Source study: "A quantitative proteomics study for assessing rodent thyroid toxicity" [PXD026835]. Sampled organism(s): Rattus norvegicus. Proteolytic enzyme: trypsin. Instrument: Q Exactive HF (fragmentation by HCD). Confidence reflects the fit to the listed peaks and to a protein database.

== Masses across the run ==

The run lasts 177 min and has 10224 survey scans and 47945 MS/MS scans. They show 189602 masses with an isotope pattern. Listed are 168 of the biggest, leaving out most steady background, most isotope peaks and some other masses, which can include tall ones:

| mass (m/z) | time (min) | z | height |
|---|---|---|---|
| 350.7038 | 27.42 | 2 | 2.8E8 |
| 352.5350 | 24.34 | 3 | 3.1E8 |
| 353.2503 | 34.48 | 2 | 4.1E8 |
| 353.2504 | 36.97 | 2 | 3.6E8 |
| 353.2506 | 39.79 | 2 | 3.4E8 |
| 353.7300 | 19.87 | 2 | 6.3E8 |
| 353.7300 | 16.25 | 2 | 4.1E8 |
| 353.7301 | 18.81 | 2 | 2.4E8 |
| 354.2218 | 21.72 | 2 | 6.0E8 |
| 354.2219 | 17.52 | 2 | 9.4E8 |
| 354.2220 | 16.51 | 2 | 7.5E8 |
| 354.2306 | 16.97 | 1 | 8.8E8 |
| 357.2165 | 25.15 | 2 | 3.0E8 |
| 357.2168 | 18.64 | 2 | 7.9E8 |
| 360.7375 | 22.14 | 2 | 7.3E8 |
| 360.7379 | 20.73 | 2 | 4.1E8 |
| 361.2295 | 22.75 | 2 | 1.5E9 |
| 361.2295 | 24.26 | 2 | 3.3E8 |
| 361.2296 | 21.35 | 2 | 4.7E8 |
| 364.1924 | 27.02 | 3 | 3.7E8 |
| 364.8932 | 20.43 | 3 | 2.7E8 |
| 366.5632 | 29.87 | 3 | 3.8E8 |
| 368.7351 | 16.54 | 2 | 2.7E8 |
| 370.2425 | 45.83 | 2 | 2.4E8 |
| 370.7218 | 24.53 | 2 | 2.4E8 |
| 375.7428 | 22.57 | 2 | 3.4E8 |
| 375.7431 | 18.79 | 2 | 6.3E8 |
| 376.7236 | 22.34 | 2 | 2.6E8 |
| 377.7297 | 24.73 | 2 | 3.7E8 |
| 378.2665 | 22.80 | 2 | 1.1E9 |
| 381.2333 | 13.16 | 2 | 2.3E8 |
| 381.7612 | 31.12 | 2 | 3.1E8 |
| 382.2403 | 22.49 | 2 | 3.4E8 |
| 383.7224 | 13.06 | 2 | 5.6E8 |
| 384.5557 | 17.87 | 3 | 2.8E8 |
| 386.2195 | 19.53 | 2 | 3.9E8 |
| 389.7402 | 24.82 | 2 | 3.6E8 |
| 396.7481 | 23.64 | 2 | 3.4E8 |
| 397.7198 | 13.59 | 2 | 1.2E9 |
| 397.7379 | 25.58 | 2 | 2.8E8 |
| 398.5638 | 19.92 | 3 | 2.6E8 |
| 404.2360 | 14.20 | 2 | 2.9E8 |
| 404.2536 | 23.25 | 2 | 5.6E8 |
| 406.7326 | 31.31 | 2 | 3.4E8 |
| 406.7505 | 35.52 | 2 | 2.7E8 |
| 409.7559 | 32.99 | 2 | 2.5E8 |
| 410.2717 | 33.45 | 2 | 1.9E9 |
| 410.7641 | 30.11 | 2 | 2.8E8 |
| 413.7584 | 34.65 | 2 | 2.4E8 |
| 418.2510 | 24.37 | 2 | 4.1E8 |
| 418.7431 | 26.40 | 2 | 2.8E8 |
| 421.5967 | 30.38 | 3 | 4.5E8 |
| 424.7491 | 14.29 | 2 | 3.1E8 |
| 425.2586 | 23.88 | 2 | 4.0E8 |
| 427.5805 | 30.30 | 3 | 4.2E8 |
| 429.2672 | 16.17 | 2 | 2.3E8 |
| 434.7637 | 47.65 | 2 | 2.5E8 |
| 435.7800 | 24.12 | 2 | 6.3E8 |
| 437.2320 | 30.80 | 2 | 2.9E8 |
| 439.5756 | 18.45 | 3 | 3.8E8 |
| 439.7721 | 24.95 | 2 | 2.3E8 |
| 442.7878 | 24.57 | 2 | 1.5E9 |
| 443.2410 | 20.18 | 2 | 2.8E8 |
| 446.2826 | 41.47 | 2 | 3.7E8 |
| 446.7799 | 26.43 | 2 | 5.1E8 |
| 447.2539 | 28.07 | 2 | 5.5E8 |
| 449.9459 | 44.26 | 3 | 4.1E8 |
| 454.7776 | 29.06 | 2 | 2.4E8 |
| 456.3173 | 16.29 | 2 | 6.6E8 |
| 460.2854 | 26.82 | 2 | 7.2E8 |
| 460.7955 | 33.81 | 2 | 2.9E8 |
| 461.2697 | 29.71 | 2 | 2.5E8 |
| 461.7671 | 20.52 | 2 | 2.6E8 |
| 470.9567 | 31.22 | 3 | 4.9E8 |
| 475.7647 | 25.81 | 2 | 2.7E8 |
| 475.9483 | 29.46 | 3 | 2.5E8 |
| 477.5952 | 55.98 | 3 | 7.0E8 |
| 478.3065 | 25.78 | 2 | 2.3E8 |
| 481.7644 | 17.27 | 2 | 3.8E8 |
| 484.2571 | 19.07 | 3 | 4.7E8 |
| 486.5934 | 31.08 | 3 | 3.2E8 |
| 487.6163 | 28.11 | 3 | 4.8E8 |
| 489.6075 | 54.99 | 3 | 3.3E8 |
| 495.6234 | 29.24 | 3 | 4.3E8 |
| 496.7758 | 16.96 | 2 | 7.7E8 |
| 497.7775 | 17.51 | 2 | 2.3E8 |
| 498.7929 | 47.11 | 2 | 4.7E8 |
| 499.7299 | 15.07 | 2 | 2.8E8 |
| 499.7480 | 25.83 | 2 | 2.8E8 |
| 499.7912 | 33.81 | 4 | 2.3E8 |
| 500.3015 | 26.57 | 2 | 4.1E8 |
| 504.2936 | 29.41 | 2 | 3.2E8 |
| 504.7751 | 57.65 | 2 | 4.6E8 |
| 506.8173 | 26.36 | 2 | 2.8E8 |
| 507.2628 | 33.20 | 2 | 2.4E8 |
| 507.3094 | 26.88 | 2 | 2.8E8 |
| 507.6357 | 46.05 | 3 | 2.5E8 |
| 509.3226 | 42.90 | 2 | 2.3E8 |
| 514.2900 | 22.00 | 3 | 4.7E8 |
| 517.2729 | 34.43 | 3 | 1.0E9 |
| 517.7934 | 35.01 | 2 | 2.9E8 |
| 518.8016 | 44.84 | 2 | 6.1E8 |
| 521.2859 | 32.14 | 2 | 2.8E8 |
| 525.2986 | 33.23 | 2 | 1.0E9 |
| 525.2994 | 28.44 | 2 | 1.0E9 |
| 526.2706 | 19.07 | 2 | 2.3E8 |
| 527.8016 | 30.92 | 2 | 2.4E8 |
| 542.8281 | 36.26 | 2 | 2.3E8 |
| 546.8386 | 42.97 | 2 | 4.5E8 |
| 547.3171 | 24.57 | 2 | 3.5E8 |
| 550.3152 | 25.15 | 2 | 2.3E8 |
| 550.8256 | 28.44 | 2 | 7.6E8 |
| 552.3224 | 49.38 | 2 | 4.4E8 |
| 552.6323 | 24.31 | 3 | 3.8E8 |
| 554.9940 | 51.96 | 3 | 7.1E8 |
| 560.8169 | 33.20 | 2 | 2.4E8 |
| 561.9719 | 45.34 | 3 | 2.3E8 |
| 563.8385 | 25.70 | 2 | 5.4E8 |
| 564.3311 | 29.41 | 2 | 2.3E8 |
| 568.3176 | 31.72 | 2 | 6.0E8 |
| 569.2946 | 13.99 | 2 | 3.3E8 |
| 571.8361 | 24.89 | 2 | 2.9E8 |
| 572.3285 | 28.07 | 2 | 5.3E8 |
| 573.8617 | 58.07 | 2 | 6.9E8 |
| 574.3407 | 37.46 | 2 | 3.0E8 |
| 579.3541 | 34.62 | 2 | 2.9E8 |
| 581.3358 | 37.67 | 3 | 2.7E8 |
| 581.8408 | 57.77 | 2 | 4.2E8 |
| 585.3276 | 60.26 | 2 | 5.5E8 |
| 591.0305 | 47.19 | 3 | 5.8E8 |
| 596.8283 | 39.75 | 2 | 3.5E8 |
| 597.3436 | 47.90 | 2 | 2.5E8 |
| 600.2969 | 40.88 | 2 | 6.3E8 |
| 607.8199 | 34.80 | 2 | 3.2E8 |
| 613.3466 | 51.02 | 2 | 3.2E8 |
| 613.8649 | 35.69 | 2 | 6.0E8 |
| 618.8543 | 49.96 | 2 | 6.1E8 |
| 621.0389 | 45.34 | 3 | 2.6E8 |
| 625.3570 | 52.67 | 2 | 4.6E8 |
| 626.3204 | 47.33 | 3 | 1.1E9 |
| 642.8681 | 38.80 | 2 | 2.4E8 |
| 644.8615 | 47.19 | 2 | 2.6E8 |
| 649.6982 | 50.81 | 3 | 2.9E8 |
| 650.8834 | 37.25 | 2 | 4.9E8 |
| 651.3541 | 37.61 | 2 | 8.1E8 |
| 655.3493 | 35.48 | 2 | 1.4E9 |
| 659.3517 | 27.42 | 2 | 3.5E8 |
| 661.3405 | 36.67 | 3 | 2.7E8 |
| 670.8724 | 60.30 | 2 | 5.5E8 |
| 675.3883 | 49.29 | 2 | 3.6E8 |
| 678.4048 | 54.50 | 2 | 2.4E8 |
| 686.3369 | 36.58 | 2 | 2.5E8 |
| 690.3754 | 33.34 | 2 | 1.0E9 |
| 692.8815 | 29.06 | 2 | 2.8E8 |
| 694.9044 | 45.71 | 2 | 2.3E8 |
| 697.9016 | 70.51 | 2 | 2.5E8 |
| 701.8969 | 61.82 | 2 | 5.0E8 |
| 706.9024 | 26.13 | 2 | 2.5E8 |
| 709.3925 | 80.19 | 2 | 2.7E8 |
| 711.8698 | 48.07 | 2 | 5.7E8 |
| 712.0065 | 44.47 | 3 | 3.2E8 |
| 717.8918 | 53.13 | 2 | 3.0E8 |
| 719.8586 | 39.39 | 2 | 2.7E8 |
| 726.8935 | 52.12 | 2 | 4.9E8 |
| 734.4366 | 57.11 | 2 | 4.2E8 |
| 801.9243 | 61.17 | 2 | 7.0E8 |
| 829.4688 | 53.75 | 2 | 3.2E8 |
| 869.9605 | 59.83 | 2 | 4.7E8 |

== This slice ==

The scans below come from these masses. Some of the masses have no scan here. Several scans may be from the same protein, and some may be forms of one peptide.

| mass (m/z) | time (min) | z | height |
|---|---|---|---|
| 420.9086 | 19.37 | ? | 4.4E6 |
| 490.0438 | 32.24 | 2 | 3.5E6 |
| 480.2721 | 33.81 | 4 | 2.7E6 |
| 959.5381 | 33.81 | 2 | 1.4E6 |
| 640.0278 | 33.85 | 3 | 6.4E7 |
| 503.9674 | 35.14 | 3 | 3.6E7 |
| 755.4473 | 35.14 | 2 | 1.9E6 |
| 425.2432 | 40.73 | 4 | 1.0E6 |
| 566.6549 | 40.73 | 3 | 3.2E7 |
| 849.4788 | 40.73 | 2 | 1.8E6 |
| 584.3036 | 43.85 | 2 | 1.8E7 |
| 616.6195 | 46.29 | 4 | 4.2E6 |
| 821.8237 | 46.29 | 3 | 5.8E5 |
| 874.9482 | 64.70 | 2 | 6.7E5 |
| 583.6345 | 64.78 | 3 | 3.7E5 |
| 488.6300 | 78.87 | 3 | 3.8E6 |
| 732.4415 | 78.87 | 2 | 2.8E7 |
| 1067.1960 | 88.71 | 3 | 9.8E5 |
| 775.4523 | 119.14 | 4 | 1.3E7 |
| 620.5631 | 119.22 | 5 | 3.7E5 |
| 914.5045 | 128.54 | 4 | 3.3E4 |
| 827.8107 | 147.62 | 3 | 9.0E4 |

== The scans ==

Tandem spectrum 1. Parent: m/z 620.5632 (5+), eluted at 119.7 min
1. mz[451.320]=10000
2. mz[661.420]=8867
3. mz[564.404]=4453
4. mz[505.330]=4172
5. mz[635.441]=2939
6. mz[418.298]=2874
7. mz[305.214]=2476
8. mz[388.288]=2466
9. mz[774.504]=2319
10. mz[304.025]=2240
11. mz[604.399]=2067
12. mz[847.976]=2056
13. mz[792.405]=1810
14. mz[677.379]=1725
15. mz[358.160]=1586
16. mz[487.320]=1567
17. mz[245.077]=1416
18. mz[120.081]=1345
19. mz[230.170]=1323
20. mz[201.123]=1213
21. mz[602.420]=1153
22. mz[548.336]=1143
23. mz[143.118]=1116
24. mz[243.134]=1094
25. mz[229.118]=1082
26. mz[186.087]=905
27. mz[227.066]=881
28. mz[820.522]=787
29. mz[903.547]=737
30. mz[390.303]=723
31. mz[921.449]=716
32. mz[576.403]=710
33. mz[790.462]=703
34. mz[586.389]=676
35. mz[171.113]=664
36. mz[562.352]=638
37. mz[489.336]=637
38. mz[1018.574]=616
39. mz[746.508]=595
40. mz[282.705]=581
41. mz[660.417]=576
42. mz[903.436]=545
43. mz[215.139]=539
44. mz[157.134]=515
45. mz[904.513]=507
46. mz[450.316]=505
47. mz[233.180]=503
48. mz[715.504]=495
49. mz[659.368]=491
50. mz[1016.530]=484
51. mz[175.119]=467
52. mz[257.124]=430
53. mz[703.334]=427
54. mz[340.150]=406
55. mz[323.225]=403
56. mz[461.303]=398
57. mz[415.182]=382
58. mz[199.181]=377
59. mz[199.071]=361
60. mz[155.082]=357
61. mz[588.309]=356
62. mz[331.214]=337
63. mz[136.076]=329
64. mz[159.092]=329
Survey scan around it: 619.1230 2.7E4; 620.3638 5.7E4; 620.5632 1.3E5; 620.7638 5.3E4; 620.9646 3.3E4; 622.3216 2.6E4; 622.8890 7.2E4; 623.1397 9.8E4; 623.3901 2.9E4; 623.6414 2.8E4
Candidate peptides:
- [+304.2071]-LSVGLEDEK[+304.2071]DLLEDLGQALK[+304.2071] picked at isotope +1 [confident]
Source protein: Cystathionine gamma-lyase (Cth, P18757)
Peak assignments:
- y1, 451.320
- b4, 661.420
- y2, 564.404
- b2, 505.330
- y3, 635.441
- b1, 418.298
- tag ion, 305.214
- b5, 774.504
- b3, 604.399
- b10^2, 847.976
- internal-DEK[+304.2071]D, 792.405
- internal-DEK[+304.2071], 677.379
- internal-LED, 358.160
- b2-H2O, 487.320
- internal-ED, 245.077
- internal-DL-CO, 201.123
- internal-K[+304.2071]D, 548.336
- internal-GL-CO, 143.118
- internal-LE, 243.134
- internal-DL, 229.118
- internal-GQ, 186.087
- internal-ED-H2O, 227.066
- y5, 820.522
- b6, 903.547
- a1, 390.303
- a3, 576.403
- b9^2, 790.462
- b3-H2O, 586.389
- internal-GL, 171.113
- internal-EK[+304.2071], 562.352
- b7, 1018.574
- a5, 746.508
- y2^2, 282.705
- internal-LE-CO, 215.139
- b11^2, 904.513
- internal-DEK[+304.2071]-H2O, 659.368
- internal-GQA, 257.124
- internal-LED-H2O, 340.150
- internal-GLED, 415.182

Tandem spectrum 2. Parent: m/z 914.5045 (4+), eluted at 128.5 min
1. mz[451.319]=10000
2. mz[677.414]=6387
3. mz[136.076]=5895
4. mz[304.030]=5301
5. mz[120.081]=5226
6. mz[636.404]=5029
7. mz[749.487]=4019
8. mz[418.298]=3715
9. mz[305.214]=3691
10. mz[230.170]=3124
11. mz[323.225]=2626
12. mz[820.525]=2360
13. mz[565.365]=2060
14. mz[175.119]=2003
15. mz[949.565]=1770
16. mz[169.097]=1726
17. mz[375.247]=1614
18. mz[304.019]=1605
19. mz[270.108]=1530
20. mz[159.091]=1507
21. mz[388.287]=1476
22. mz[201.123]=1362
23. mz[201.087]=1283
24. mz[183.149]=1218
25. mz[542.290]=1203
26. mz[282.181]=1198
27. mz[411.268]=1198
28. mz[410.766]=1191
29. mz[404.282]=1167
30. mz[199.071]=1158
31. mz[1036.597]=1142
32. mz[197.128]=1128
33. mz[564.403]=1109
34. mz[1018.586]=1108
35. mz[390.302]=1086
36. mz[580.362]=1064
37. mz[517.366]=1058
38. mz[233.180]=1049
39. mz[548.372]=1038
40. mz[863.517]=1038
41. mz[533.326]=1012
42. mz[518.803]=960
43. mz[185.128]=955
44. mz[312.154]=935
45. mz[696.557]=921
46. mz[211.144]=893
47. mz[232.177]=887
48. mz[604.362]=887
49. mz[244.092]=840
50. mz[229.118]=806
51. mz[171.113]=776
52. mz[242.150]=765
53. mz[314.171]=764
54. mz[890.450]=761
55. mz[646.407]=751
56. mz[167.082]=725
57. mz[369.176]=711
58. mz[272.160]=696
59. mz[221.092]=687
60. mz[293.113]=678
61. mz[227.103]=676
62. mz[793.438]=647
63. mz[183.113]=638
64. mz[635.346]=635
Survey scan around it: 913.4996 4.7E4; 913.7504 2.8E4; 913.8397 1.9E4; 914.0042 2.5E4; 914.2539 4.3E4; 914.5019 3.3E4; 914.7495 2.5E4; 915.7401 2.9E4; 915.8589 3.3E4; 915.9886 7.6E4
Candidate peptides:
- [+304.2071]-LFALAESLGGYESLAELPAIMTHASVPEK[+304.2071] picked at isotope +2 [fairly confident]
Source protein: Cystathionine gamma-lyase (Cth, P18757)
Peak assignments:
- y1, 451.319
- y3, 677.414
- Y immonium, 136.076
- F immonium, 120.081
- b3, 636.404
- b4, 749.487
- b1, 418.298
- tag ion, 305.214
- b5, 820.525
- b2, 565.365
- b6, 949.565
- internal-PA, 169.097
- internal-SL, 201.123
- internal-AE, 201.087
- internal-LP-CO, 183.149
- internal-LPA, 282.181
- b7, 1036.597
- internal-VP, 197.128
- b7-H2O, 1018.586
- a1, 390.302
- y2, 580.362
- y5, 863.517
- internal-AL, 185.128
- internal-LP, 211.144
- internal-LG, 171.113
- internal-LAE, 314.171
- internal-SLA, 272.160
- internal-GY, 221.092
- internal-YE, 293.113
- internal-PE, 227.103
- internal-SL-H2O, 183.113

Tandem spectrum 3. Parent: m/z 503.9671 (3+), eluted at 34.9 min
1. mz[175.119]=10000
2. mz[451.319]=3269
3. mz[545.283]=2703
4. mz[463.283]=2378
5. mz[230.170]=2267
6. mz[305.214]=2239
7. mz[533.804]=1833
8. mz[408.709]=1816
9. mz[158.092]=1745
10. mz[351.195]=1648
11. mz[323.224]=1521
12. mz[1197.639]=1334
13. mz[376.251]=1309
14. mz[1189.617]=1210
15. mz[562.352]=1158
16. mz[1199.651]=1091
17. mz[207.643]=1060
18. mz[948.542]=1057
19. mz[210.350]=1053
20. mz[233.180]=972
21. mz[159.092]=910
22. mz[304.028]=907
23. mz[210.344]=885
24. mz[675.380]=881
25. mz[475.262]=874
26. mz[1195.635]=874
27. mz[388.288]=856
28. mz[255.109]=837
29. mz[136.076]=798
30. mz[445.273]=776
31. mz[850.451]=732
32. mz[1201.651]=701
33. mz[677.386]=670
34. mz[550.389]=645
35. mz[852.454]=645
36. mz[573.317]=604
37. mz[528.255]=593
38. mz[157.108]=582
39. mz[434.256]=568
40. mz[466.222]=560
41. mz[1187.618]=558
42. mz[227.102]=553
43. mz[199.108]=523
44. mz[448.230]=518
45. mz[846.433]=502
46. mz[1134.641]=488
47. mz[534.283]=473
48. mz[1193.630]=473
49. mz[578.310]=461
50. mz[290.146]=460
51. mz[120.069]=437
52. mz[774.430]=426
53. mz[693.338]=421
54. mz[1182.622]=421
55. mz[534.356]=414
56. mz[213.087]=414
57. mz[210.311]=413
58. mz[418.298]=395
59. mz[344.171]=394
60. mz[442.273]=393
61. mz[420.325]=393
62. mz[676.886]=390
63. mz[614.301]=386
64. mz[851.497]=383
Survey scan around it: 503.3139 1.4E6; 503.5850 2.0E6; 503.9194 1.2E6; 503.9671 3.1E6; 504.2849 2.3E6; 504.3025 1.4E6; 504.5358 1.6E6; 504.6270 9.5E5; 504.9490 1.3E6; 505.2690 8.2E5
Candidate peptides:
- [+304.2071]-ASVPEK[+304.2071]DR [confident]
Source protein: Cystathionine gamma-lyase (Cth, P18757)
Peak assignments:
- y1, 175.119
- b2, 463.283
- tag ion, 305.214
- y1-NH3, 158.092
- b1, 376.251
- b3, 562.352
- y5, 948.542
- b2-H2O, 445.273
- y1-H2O, 157.108
- y7, 1134.641
- y2, 290.146
- internal-PEK[+304.2071]D, 774.430
- a3, 534.356
- y4, 851.497

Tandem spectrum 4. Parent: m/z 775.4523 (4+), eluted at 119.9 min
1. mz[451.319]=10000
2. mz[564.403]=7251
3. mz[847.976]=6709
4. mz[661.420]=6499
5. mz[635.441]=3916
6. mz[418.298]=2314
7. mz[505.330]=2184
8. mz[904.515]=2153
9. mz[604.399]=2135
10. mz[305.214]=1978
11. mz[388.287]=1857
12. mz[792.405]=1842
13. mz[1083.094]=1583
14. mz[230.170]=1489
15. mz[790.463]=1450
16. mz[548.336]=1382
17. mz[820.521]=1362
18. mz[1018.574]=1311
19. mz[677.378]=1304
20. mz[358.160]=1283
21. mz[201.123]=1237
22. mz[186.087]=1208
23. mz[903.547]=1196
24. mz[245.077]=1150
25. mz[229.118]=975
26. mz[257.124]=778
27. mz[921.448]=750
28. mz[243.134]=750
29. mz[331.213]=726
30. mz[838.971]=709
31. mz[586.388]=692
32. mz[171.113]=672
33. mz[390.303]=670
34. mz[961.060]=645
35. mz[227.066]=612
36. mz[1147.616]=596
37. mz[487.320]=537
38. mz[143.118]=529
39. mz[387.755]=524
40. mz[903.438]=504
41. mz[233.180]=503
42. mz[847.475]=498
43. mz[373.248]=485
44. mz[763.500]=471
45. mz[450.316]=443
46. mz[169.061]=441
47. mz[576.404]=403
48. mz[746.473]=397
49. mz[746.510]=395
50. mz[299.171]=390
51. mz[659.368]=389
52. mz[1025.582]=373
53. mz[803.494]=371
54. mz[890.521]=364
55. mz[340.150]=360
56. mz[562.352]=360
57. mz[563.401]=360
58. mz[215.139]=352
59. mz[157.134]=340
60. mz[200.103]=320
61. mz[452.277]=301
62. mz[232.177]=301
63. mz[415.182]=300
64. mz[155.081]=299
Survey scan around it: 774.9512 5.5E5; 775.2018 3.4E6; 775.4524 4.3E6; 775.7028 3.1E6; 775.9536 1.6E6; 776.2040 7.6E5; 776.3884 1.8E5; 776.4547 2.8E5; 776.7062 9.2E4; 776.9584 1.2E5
Candidate peptides:
- [+304.2071]-LSVGLEDEK[+304.2071]DLLEDLGQALK[+304.2071] picked at isotope +1 [confident]
Source protein: Cystathionine gamma-lyase (Cth, P18757)
Peak assignments:
- y1, 451.319
- y2, 564.403
- b10^2, 847.976
- b4, 661.420
- y3, 635.441
- b1, 418.298
- b2, 505.330
- b11^2, 904.515
- b3, 604.399
- tag ion, 305.214
- internal-DEK[+304.2071]D, 792.405
- b14^2, 1083.094
- b9^2, 790.463
- internal-K[+304.2071]D, 548.336
- y5, 820.521
- b7, 1018.574
- internal-DEK[+304.2071], 677.378
- internal-LED, 358.160
- internal-DL-CO, 201.123
- internal-GQ, 186.087
- b6, 903.547
- internal-ED, 245.077
- internal-DL, 229.118
- internal-GQA, 257.124
- internal-LE, 243.134
- b10-H2O^2, 838.971
- b3-H2O, 586.388
- internal-GL, 171.113
- a1, 390.303
- b12^2, 961.060
- internal-ED-H2O, 227.066
- b8, 1147.616
- b2-H2O, 487.320
- internal-GL-CO, 143.118
- y4, 763.500
- a3, 576.404
- y4-NH3, 746.473
- internal-LGQ, 299.171
- internal-DEK[+304.2071]-H2O, 659.368
- b13^2, 1025.582
- y5-NH3, 803.494
- internal-LED-H2O, 340.150
- internal-EK[+304.2071], 562.352
- internal-LE-CO, 215.139
- internal-QA, 200.103
- internal-GLED, 415.182

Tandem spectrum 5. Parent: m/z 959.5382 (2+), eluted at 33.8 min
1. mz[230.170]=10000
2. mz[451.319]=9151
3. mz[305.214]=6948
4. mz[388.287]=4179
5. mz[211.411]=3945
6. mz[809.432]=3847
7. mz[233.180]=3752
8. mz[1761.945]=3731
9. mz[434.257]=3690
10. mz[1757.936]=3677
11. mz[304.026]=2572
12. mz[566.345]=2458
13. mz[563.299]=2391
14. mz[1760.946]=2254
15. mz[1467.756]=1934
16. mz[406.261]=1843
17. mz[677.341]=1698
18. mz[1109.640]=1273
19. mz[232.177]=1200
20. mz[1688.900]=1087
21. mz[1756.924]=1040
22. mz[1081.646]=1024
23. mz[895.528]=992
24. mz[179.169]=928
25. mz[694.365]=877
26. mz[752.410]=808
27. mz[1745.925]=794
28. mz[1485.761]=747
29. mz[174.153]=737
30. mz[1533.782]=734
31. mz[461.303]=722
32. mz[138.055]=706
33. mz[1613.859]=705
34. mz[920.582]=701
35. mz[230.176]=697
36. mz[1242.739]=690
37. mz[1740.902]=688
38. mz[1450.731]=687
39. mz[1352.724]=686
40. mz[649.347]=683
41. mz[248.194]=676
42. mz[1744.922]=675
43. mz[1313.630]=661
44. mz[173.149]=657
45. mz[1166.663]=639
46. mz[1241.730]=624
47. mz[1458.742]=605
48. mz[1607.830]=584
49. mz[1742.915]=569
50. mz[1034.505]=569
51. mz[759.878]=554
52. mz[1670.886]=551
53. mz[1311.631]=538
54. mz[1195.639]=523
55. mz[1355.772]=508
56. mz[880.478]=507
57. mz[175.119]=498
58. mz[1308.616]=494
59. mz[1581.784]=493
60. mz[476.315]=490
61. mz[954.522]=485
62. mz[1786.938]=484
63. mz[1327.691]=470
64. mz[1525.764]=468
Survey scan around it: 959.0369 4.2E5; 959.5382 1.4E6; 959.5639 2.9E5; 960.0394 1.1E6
Candidate peptides:
- [+304.2071]-EENK[+304.2071]GGEDK[+304.2071] [confident]
Source protein: 14-3-3 protein epsilon (Ywhae, P62260)
Peak assignments:
- y1, 451.319
- tag ion, 305.214
- y5, 809.432
- b1, 434.257
- y2, 566.345
- b2, 563.299
- b8, 1467.756
- a1, 406.261
- b3, 677.341
- b4, 1109.640
- a4, 1081.646
- y4, 752.410
- y6 iso1, 1242.739
- b8-NH3, 1450.731
- b7, 1352.724
- a3, 649.347
- b5, 1166.663
- y6, 1241.730
- y7, 1355.772

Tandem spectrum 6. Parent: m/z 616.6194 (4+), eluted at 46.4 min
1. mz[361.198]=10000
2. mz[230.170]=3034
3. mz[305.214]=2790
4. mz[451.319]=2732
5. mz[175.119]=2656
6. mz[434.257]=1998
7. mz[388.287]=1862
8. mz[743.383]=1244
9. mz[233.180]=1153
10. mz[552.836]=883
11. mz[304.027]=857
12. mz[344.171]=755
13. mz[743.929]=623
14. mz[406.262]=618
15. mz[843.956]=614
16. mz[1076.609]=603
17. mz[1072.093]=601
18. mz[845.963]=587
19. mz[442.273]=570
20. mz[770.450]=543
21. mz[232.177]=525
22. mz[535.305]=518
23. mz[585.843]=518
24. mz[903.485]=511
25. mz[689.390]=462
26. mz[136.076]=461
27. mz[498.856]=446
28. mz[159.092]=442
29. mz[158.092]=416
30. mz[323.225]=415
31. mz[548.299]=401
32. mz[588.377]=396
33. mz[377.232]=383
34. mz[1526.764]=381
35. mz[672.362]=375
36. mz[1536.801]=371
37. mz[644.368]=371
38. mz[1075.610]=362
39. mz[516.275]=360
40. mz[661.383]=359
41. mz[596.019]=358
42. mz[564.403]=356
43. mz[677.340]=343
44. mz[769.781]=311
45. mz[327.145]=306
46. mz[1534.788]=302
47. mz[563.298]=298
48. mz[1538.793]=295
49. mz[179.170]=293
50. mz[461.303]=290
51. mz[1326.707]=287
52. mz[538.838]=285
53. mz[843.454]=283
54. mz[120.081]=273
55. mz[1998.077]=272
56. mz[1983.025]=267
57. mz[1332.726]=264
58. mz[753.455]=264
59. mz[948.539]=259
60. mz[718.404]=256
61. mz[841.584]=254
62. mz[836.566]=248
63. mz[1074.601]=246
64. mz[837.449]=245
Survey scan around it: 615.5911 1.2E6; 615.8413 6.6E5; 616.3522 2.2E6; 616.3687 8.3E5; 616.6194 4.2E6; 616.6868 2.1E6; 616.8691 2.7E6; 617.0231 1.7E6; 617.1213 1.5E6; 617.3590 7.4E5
Compared with scan 5, the neutral mass is about 545.39 Da heavier. The peaks in common include that scan's b1, b2, b3 and y1.
Candidate peptides:
- [+304.2071]-EENK[+304.2071]GGEDK[+304.2071]LK[+304.2071] [fairly confident]
Source protein: 14-3-3 protein epsilon (Ywhae, P62260)
Peak assignments:
- tag ion, 305.214
- y1, 451.319
- b1, 434.257
- a1, 406.262
- a2, 535.305
- y3^2, 498.856
- y2, 564.403
- b3, 677.340
- b2, 563.298

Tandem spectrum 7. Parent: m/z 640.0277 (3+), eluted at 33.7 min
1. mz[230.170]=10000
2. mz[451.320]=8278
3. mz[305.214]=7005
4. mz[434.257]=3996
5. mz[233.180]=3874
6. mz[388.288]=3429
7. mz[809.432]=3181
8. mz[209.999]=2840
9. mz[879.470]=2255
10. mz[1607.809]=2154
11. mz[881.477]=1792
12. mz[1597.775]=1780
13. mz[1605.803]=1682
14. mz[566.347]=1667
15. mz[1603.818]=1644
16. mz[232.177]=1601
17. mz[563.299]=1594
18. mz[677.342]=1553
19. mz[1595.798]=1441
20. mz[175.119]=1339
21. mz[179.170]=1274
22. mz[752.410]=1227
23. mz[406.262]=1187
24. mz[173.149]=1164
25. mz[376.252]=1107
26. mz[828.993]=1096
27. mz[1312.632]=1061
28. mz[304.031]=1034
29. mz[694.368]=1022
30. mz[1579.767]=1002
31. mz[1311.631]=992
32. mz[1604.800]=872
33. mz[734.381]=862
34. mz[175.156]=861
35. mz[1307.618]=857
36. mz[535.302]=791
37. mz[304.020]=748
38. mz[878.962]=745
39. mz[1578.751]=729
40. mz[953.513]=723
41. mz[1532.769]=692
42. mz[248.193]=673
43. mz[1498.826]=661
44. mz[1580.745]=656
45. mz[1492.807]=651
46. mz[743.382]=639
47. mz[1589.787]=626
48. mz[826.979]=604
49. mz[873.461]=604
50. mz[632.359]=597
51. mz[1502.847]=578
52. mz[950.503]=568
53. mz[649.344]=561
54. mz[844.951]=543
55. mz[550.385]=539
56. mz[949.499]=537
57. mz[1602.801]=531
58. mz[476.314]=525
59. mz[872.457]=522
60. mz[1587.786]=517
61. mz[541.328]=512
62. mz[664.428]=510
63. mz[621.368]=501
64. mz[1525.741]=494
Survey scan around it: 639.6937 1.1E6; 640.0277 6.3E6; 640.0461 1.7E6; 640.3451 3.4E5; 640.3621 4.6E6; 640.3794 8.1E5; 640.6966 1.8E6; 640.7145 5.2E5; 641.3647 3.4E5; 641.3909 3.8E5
Same neutral mass as scan 5, in a different charge state and at about the same time. Shared peaks include that scan's b1, b2, b3, y1, y2, y4 and y5.
Candidate peptides:
- [+304.2071]-EENK[+304.2071]GGEDK[+304.2071] [confident]
Source protein: 14-3-3 protein epsilon (Ywhae, P62260)
Peak assignments:
- y1, 451.320
- tag ion, 305.214
- b1, 434.257
- y5, 809.432
- y2, 566.347
- b2, 563.299
- b3, 677.342
- y4, 752.410
- a1, 406.262
- b8^2, 734.381
- a2, 535.302
- a3, 649.344
- y6^2, 621.368

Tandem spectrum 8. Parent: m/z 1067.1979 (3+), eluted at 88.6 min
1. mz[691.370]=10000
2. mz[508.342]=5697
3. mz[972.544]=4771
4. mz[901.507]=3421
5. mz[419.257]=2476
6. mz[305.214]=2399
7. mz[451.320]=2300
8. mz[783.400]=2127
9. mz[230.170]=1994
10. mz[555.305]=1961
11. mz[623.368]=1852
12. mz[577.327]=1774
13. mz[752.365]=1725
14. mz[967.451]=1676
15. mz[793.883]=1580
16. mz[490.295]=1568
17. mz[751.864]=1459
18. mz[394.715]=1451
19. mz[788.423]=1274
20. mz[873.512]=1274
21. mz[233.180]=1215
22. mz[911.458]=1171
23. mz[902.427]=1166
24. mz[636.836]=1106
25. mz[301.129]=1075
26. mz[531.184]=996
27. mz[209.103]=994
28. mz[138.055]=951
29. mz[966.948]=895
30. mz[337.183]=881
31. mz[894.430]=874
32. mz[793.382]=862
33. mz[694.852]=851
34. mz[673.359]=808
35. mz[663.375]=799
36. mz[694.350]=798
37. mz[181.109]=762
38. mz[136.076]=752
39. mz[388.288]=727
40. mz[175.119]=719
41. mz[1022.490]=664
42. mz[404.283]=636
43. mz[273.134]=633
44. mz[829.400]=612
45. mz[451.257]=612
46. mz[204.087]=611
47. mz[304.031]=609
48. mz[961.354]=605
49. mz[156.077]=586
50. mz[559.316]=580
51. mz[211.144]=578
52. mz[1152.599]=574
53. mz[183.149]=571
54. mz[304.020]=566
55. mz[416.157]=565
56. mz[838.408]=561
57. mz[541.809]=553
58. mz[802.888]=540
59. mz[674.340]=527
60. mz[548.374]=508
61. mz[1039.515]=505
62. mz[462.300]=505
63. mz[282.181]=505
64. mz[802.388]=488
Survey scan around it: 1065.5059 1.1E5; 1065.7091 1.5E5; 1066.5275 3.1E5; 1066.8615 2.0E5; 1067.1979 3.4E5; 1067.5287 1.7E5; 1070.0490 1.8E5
Candidate peptides:
- [+304.2071]-NASNPLAHYDDTAEEILQQC[+57.0215]DGK[+304.2071] picked at isotope +2 [confident]
Source protein: Cystathionine beta-synthase (Cbs, P32232)
Peak assignments:
- b4, 691.370
- y2, 508.342
- b7, 972.544
- b6, 901.507
- b1, 419.257
- tag ion, 305.214
- y1, 451.320
- y4, 783.400
- b8^2, 555.305
- y3, 623.368
- b3, 577.327
- b11^2 iso1, 752.365
- b15^2 iso1, 967.451
- b12-H2O^2 iso1, 793.883
- b2, 490.295
- b11^2, 751.864
- b5, 788.423
- a6, 873.512
- y5, 911.458
- b14^2, 902.427
- b9^2, 636.836
- internal-HY, 301.129
- internal-HYDD, 531.184
- internal-AH, 209.103
- b15^2, 966.948
- y5-NH3, 894.430
- b12-H2O^2, 793.382
- b10^2 iso1, 694.852
- b4-H2O, 673.359
- a4, 663.375
- b10^2, 694.350
- internal-AH-CO, 181.109
- Y immonium, 136.076
- y6-NH3, 1022.490
- internal-HY-CO, 273.134
- b13-NH3^2, 829.400
- b3-H2O, 559.316
- internal-PL, 211.144
- y7, 1152.599
- internal-PL-CO, 183.149
- internal-HYD, 416.157
- b12^2 iso1, 802.888
- b4-NH3, 674.340
- y6, 1039.515
- a2, 462.300
- internal-PLA, 282.181
- b12^2, 802.388

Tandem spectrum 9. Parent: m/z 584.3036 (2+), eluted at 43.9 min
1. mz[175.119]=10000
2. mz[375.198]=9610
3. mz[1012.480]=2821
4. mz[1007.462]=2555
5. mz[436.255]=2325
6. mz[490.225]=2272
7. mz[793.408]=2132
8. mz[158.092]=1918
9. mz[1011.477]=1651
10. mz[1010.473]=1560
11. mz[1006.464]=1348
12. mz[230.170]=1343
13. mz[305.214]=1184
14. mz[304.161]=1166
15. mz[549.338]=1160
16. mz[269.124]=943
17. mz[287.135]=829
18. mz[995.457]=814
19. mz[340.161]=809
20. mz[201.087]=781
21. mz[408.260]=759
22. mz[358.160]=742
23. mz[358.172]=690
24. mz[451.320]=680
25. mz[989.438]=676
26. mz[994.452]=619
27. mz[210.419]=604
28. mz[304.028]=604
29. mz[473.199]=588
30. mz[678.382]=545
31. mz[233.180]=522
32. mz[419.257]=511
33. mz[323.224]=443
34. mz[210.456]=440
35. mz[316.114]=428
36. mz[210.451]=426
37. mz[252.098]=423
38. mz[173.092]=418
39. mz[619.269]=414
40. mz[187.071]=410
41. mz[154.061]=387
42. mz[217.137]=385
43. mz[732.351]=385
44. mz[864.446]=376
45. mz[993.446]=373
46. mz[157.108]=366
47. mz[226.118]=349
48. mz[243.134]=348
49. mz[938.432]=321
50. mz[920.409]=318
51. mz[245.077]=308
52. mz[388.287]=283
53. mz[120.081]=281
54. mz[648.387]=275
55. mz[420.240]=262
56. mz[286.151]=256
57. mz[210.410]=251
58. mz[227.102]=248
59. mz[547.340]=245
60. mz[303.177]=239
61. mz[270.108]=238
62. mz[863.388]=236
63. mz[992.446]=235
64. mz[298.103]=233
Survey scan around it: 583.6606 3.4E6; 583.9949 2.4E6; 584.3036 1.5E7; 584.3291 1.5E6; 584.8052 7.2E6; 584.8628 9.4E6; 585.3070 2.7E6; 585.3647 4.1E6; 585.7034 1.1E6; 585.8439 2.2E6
Candidate peptides:
- [+304.2071]-MIEDAER [confident]
Source protein: Cystathionine beta-synthase (Cbs, P32232)
Peak assignments:
- y1, 175.119
- y3, 375.198
- b1, 436.255
- y4, 490.225
- b4, 793.408
- y1-NH3, 158.092
- tag ion, 305.214
- y2, 304.161
- b2, 549.338
- y2-NH3, 287.135
- internal-AE, 201.087
- a1, 408.260
- internal-IED, 358.160
- y3-NH3, 358.172
- y4-NH3, 473.199
- b3, 678.382
- internal-EDA, 316.114
- internal-AE-CO, 173.092
- y5, 619.269
- internal-DA, 187.071
- y6, 732.351
- b5, 864.446
- y1-H2O, 157.108
- internal-IE, 243.134
- internal-ED, 245.077
- y2-H2O, 286.151
- internal-EDA-H2O, 298.103

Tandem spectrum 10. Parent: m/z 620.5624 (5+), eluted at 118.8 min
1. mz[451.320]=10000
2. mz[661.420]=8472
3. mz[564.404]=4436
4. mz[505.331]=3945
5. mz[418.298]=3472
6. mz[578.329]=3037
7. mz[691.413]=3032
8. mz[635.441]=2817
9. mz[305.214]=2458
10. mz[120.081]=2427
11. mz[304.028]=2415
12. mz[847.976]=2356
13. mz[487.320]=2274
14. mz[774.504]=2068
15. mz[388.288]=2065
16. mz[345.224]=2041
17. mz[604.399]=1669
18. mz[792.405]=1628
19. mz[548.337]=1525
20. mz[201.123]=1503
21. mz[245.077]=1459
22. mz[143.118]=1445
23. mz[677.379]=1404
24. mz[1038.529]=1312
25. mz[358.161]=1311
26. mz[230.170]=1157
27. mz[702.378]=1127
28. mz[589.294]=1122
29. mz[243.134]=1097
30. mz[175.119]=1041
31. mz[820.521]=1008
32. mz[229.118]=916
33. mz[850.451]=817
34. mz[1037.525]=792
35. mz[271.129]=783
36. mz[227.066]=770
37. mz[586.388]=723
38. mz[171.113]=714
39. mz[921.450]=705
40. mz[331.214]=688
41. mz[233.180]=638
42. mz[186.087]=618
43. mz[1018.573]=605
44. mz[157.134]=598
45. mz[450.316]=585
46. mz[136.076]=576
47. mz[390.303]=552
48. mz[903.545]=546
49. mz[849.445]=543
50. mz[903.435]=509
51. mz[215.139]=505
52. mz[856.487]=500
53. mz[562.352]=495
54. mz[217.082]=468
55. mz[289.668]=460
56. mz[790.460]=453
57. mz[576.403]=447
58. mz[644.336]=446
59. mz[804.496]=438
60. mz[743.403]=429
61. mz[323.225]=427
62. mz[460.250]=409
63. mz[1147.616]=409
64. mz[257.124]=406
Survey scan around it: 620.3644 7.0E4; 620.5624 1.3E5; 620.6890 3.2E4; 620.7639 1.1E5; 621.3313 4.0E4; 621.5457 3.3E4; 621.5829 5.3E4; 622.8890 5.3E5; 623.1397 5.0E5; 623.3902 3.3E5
Candidate peptides:
- [+304.2071]-LSVGLEDEK[+304.2071]DLLEDLGQALK[+304.2071] picked at isotope +1 [confident]
Source protein: Cystathionine gamma-lyase (Cth, P18757)
Peak assignments:
- y1, 451.320
- b4, 661.420
- y2, 564.404
- b2, 505.331
- b1, 418.298
- y3, 635.441
- tag ion, 305.214
- b10^2, 847.976
- b2-H2O, 487.320
- b5, 774.504
- b3, 604.399
- internal-DEK[+304.2071]D, 792.405
- internal-K[+304.2071]D, 548.337
- internal-DL-CO, 201.123
- internal-ED, 245.077
- internal-GL-CO, 143.118
- internal-DEK[+304.2071], 677.379
- internal-LED, 358.161
- internal-LE, 243.134
- y5, 820.521
- internal-DL, 229.118
- internal-ED-H2O, 227.066
- b3-H2O, 586.388
- internal-GL, 171.113
- internal-GQ, 186.087
- b7, 1018.573
- a1, 390.303
- b6, 903.545
- internal-LE-CO, 215.139
- internal-EK[+304.2071], 562.352
- internal-ED-CO, 217.082
- b9^2, 790.460
- a3, 576.403
- b8, 1147.616
- internal-GQA, 257.124

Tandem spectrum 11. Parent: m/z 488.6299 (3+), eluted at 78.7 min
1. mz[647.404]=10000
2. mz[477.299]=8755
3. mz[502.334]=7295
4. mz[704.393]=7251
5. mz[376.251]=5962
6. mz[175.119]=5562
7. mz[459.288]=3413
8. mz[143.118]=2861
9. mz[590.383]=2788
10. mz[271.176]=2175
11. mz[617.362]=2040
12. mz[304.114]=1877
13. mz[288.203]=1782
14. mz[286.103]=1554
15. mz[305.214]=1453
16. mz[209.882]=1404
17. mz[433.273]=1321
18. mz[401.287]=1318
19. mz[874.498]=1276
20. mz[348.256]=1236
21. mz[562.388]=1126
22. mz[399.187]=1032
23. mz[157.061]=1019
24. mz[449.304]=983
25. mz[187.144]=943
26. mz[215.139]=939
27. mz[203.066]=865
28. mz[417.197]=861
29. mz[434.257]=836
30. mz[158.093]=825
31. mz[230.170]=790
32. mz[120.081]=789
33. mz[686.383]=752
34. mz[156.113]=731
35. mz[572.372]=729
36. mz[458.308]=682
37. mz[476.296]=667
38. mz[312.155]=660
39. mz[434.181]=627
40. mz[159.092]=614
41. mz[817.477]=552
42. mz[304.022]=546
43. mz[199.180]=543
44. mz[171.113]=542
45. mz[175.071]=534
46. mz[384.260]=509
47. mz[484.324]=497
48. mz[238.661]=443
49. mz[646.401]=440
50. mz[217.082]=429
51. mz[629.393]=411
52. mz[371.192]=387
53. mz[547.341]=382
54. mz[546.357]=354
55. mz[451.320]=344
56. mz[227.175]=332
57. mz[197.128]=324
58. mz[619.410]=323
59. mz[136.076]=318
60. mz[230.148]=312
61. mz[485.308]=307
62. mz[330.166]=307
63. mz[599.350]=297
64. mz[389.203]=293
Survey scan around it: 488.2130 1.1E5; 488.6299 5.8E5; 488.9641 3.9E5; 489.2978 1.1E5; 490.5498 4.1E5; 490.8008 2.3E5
Candidate peptides:
- [+304.2071]-ATLGISDTLIR [confident]
Source protein: Cystathionine gamma-lyase (Cth, P18757)
Peak assignments:
- b4, 647.404
- b2, 477.299
- y4, 502.334
- y6, 704.393
- b1, 376.251
- y1, 175.119
- b2-H2O, 459.288
- internal-LG-CO, 143.118
- b3, 590.383
- y2-NH3, 271.176
- y5, 617.362
- internal-SDT, 304.114
- y2, 288.203
- internal-SDT-H2O, 286.103
- tag ion, 305.214
- y3, 401.287
- y8, 874.498
- a1, 348.256
- a3, 562.388
- a2, 449.304
- internal-TL-CO, 187.144
- internal-TL, 215.139
- internal-SD, 203.066
- internal-ISDT, 417.197
- y1-NH3, 158.093
- y6-H2O, 686.383
- b3-H2O, 572.372
- internal-DTL-H2O, 312.155
- y7, 817.477
- internal-LI-CO, 199.180
- internal-LG, 171.113
- internal-SD-CO, 175.071
- y3-NH3, 384.260
- y4-H2O, 484.324
- internal-DT, 217.082
- b4-H2O, 629.393
- internal-LI, 227.175
- internal-TL-H2O, 197.128
- a4, 619.410
- y4-NH3, 485.308
- internal-DTL, 330.166
- y5-H2O, 599.350

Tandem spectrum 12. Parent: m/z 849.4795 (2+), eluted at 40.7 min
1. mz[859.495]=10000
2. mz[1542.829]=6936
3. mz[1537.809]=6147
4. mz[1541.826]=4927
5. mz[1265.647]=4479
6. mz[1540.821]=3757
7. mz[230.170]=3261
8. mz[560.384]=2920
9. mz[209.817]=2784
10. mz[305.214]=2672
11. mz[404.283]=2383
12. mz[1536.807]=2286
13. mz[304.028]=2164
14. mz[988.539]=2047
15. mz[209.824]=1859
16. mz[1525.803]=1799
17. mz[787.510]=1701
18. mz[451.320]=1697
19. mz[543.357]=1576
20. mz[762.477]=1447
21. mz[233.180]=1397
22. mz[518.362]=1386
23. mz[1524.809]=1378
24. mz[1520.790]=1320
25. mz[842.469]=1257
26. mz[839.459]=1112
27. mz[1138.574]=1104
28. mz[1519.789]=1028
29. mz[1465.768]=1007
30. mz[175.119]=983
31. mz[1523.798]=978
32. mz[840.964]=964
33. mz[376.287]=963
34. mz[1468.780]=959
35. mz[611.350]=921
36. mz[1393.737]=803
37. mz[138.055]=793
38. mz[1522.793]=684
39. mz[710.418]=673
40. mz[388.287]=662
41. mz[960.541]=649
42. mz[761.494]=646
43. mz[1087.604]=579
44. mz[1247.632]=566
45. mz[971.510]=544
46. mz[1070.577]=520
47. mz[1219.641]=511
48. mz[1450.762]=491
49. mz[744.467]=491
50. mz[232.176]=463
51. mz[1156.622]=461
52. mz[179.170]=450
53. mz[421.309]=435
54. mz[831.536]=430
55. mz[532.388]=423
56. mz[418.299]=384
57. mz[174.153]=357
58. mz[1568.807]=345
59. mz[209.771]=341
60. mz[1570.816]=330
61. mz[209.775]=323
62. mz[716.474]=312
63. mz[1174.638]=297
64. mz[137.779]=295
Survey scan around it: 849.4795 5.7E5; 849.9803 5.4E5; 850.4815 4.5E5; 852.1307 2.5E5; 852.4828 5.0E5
Candidate peptides:
- [+304.2071]-VRPSDEVC[+57.0215]K[+304.2071] [confident]
Source protein: Cystathionine beta-synthase (Cbs, P32232)
Peak assignments:
- b5, 859.495
- b2, 560.384
- tag ion, 305.214
- b1, 404.283
- b6, 988.539
- y1, 451.320
- b2-NH3, 543.357
- b5-NH3, 842.469
- y4, 839.459
- y7, 1138.574
- precursor-NH3^2, 840.964
- a1, 376.287
- y2, 611.350
- y3, 710.418
- a6, 960.541
- b7, 1087.604
- b8, 1247.632
- b6-NH3, 971.510
- b7-NH3, 1070.577
- a8, 1219.641
- b4, 744.467
- a2, 532.388
- a4, 716.474

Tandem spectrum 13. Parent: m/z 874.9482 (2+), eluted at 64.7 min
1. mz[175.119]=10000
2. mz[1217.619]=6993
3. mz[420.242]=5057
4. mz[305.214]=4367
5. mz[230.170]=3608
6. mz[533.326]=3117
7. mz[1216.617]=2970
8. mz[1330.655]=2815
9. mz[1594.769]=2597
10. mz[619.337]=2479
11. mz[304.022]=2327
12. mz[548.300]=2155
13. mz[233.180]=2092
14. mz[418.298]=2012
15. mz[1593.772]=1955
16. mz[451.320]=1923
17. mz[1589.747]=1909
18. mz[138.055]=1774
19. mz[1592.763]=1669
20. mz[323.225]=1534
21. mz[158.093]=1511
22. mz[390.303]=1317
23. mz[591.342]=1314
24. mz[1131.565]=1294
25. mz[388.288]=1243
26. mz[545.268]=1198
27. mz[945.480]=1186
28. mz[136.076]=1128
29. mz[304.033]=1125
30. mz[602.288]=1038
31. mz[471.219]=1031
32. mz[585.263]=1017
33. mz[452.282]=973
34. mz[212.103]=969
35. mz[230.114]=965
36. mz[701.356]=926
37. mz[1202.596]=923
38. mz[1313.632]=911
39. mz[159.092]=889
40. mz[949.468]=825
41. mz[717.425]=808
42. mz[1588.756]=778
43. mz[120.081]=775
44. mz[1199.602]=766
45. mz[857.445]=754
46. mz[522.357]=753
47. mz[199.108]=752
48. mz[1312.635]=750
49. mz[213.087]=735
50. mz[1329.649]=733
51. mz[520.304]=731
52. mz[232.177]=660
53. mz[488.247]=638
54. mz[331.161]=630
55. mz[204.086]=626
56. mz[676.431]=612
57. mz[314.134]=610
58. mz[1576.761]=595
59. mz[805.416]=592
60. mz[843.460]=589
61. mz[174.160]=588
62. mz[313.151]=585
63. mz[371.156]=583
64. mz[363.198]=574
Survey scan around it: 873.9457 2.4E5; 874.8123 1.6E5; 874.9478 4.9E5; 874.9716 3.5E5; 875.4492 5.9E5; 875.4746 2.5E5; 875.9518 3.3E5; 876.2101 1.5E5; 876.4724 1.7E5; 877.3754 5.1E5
Candidate peptides:
- [+304.2071]-DQAWSGVVGGPTDR [confident]
Source protein: Cystathionine beta-synthase (Cbs, P32232)
Peak assignments:
- y1, 175.119
- b1, 420.242
- tag ion, 305.214
- b3, 619.337
- b2, 548.300
- y1-NH3, 158.093
- a3, 591.342
- y5, 545.268
- y6, 602.288
- y4-NH3, 471.219
- y6-NH3, 585.263
- internal-GGP, 212.103
- y7, 701.356
- y13-NH3 iso1, 1313.632
- W immonium, 159.092
- b6, 949.468
- y9, 857.445
- y13-NH3, 1312.635
- y13, 1329.649
- a2, 520.304
- y4, 488.247
- internal-PTD, 314.134
- b4, 805.416
- internal-GGPT, 313.151
- internal-GPTD, 371.156

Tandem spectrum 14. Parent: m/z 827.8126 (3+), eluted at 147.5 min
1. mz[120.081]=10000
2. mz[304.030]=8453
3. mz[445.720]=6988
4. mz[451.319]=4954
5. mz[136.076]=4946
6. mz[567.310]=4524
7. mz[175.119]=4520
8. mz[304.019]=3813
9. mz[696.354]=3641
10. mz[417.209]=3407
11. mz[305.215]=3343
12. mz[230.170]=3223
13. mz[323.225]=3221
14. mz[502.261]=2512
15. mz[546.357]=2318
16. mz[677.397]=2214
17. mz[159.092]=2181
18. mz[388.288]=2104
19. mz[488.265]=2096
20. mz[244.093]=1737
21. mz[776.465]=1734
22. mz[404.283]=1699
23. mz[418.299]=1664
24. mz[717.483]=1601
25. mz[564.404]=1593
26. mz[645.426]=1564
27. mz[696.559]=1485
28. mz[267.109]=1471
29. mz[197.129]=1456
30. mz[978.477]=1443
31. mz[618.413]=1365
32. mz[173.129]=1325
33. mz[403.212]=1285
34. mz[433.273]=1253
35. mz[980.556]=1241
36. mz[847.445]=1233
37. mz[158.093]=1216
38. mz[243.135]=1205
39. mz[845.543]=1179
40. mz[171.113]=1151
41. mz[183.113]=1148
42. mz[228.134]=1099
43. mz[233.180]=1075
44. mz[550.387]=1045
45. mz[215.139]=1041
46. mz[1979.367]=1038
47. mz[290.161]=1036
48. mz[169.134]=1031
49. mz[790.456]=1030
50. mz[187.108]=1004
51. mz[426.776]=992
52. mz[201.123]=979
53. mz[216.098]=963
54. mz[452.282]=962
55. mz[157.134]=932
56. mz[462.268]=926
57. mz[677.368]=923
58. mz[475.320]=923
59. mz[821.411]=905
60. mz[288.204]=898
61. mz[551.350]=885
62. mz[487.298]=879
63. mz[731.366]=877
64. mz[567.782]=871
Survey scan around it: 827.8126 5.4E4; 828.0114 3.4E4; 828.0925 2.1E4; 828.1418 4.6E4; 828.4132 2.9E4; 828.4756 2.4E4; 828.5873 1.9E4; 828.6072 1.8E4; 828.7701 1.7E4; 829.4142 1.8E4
Candidate peptides:
- [+304.2071]-QLMVFGVVTAIDLLNFVAAR [fairly confident]
Source protein: Cystathionine beta-synthase (Cbs, P32232)
Peak assignments:
- F immonium, 120.081
- y1, 175.119
- tag ion, 305.215
- b2, 546.357
- b3, 677.397
- b4, 776.465
- b1, 433.273
- b6, 980.556
- y1-NH3, 158.093
- y7, 790.456
- y6, 677.368

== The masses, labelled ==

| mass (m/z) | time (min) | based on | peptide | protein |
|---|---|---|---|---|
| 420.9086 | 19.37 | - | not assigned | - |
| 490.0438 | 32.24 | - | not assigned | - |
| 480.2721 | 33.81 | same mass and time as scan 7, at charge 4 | [+304.2071]-EENK[+304.2071]GGEDK[+304.2071] | Ywhae |
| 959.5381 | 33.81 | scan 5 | [+304.2071]-EENK[+304.2071]GGEDK[+304.2071] | Ywhae |
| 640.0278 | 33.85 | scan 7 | [+304.2071]-EENK[+304.2071]GGEDK[+304.2071] | Ywhae |
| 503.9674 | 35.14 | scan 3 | [+304.2071]-ASVPEK[+304.2071]DR | Cth |
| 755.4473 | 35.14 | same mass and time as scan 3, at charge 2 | [+304.2071]-ASVPEK[+304.2071]DR | Cth |
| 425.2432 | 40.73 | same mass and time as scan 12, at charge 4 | [+304.2071]-VRPSDEVC[+57.0215]K[+304.2071] | Cbs |
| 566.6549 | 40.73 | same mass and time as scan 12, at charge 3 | [+304.2071]-VRPSDEVC[+57.0215]K[+304.2071] | Cbs |
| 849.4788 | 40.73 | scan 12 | [+304.2071]-VRPSDEVC[+57.0215]K[+304.2071] | Cbs |
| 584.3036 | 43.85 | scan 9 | [+304.2071]-MIEDAER | Cbs |
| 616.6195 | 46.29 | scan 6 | [+304.2071]-EENK[+304.2071]GGEDK[+304.2071]LK[+304.2071] | Ywhae |
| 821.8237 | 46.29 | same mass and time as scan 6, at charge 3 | [+304.2071]-EENK[+304.2071]GGEDK[+304.2071]LK[+304.2071] | Ywhae |
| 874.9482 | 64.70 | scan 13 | [+304.2071]-DQAWSGVVGGPTDR | Cbs |
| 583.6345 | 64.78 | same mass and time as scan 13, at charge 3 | [+304.2071]-DQAWSGVVGGPTDR | Cbs |
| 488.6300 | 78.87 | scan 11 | [+304.2071]-ATLGISDTLIR | Cth |
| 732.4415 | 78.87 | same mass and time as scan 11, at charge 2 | [+304.2071]-ATLGISDTLIR | Cth |
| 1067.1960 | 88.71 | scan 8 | [+304.2071]-NASNPLAHYDDTAEEILQQC[+57.0215]DGK[+304.2071] picked at isotope +2 | Cbs |
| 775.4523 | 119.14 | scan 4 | [+304.2071]-LSVGLEDEK[+304.2071]DLLEDLGQALK[+304.2071] picked at isotope +1 | Cth |
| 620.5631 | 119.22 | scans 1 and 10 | [+304.2071]-LSVGLEDEK[+304.2071]DLLEDLGQALK[+304.2071] picked at isotope +1 | Cth |
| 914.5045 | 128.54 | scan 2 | [+304.2071]-LFALAESLGGYESLAELPAIMTHASVPEK[+304.2071] picked at isotope +2 | Cth |
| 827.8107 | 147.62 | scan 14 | [+304.2071]-QLMVFGVVTAIDLLNFVAAR | Cbs |

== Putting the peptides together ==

- Scans 1, 2, 3, 4, 10 and 11: 4 peptides of Cystathionine gamma-lyase (Cth, P18757). These scans cover residues 333-394 of its 398 residues.
- Scans 5, 6 and 7: 2 peptides of 14-3-3 protein epsilon (Ywhae, P62260). These scans cover residues 70-80 of its 255 residues.
- Scans 8, 9, 12, 13 and 14: 5 peptides of Cystathionine beta-synthase (Cbs, P32232). These scans cover residues 123-129, 222-244, 469-477, 516-529 and 537-556 of its 561 residues.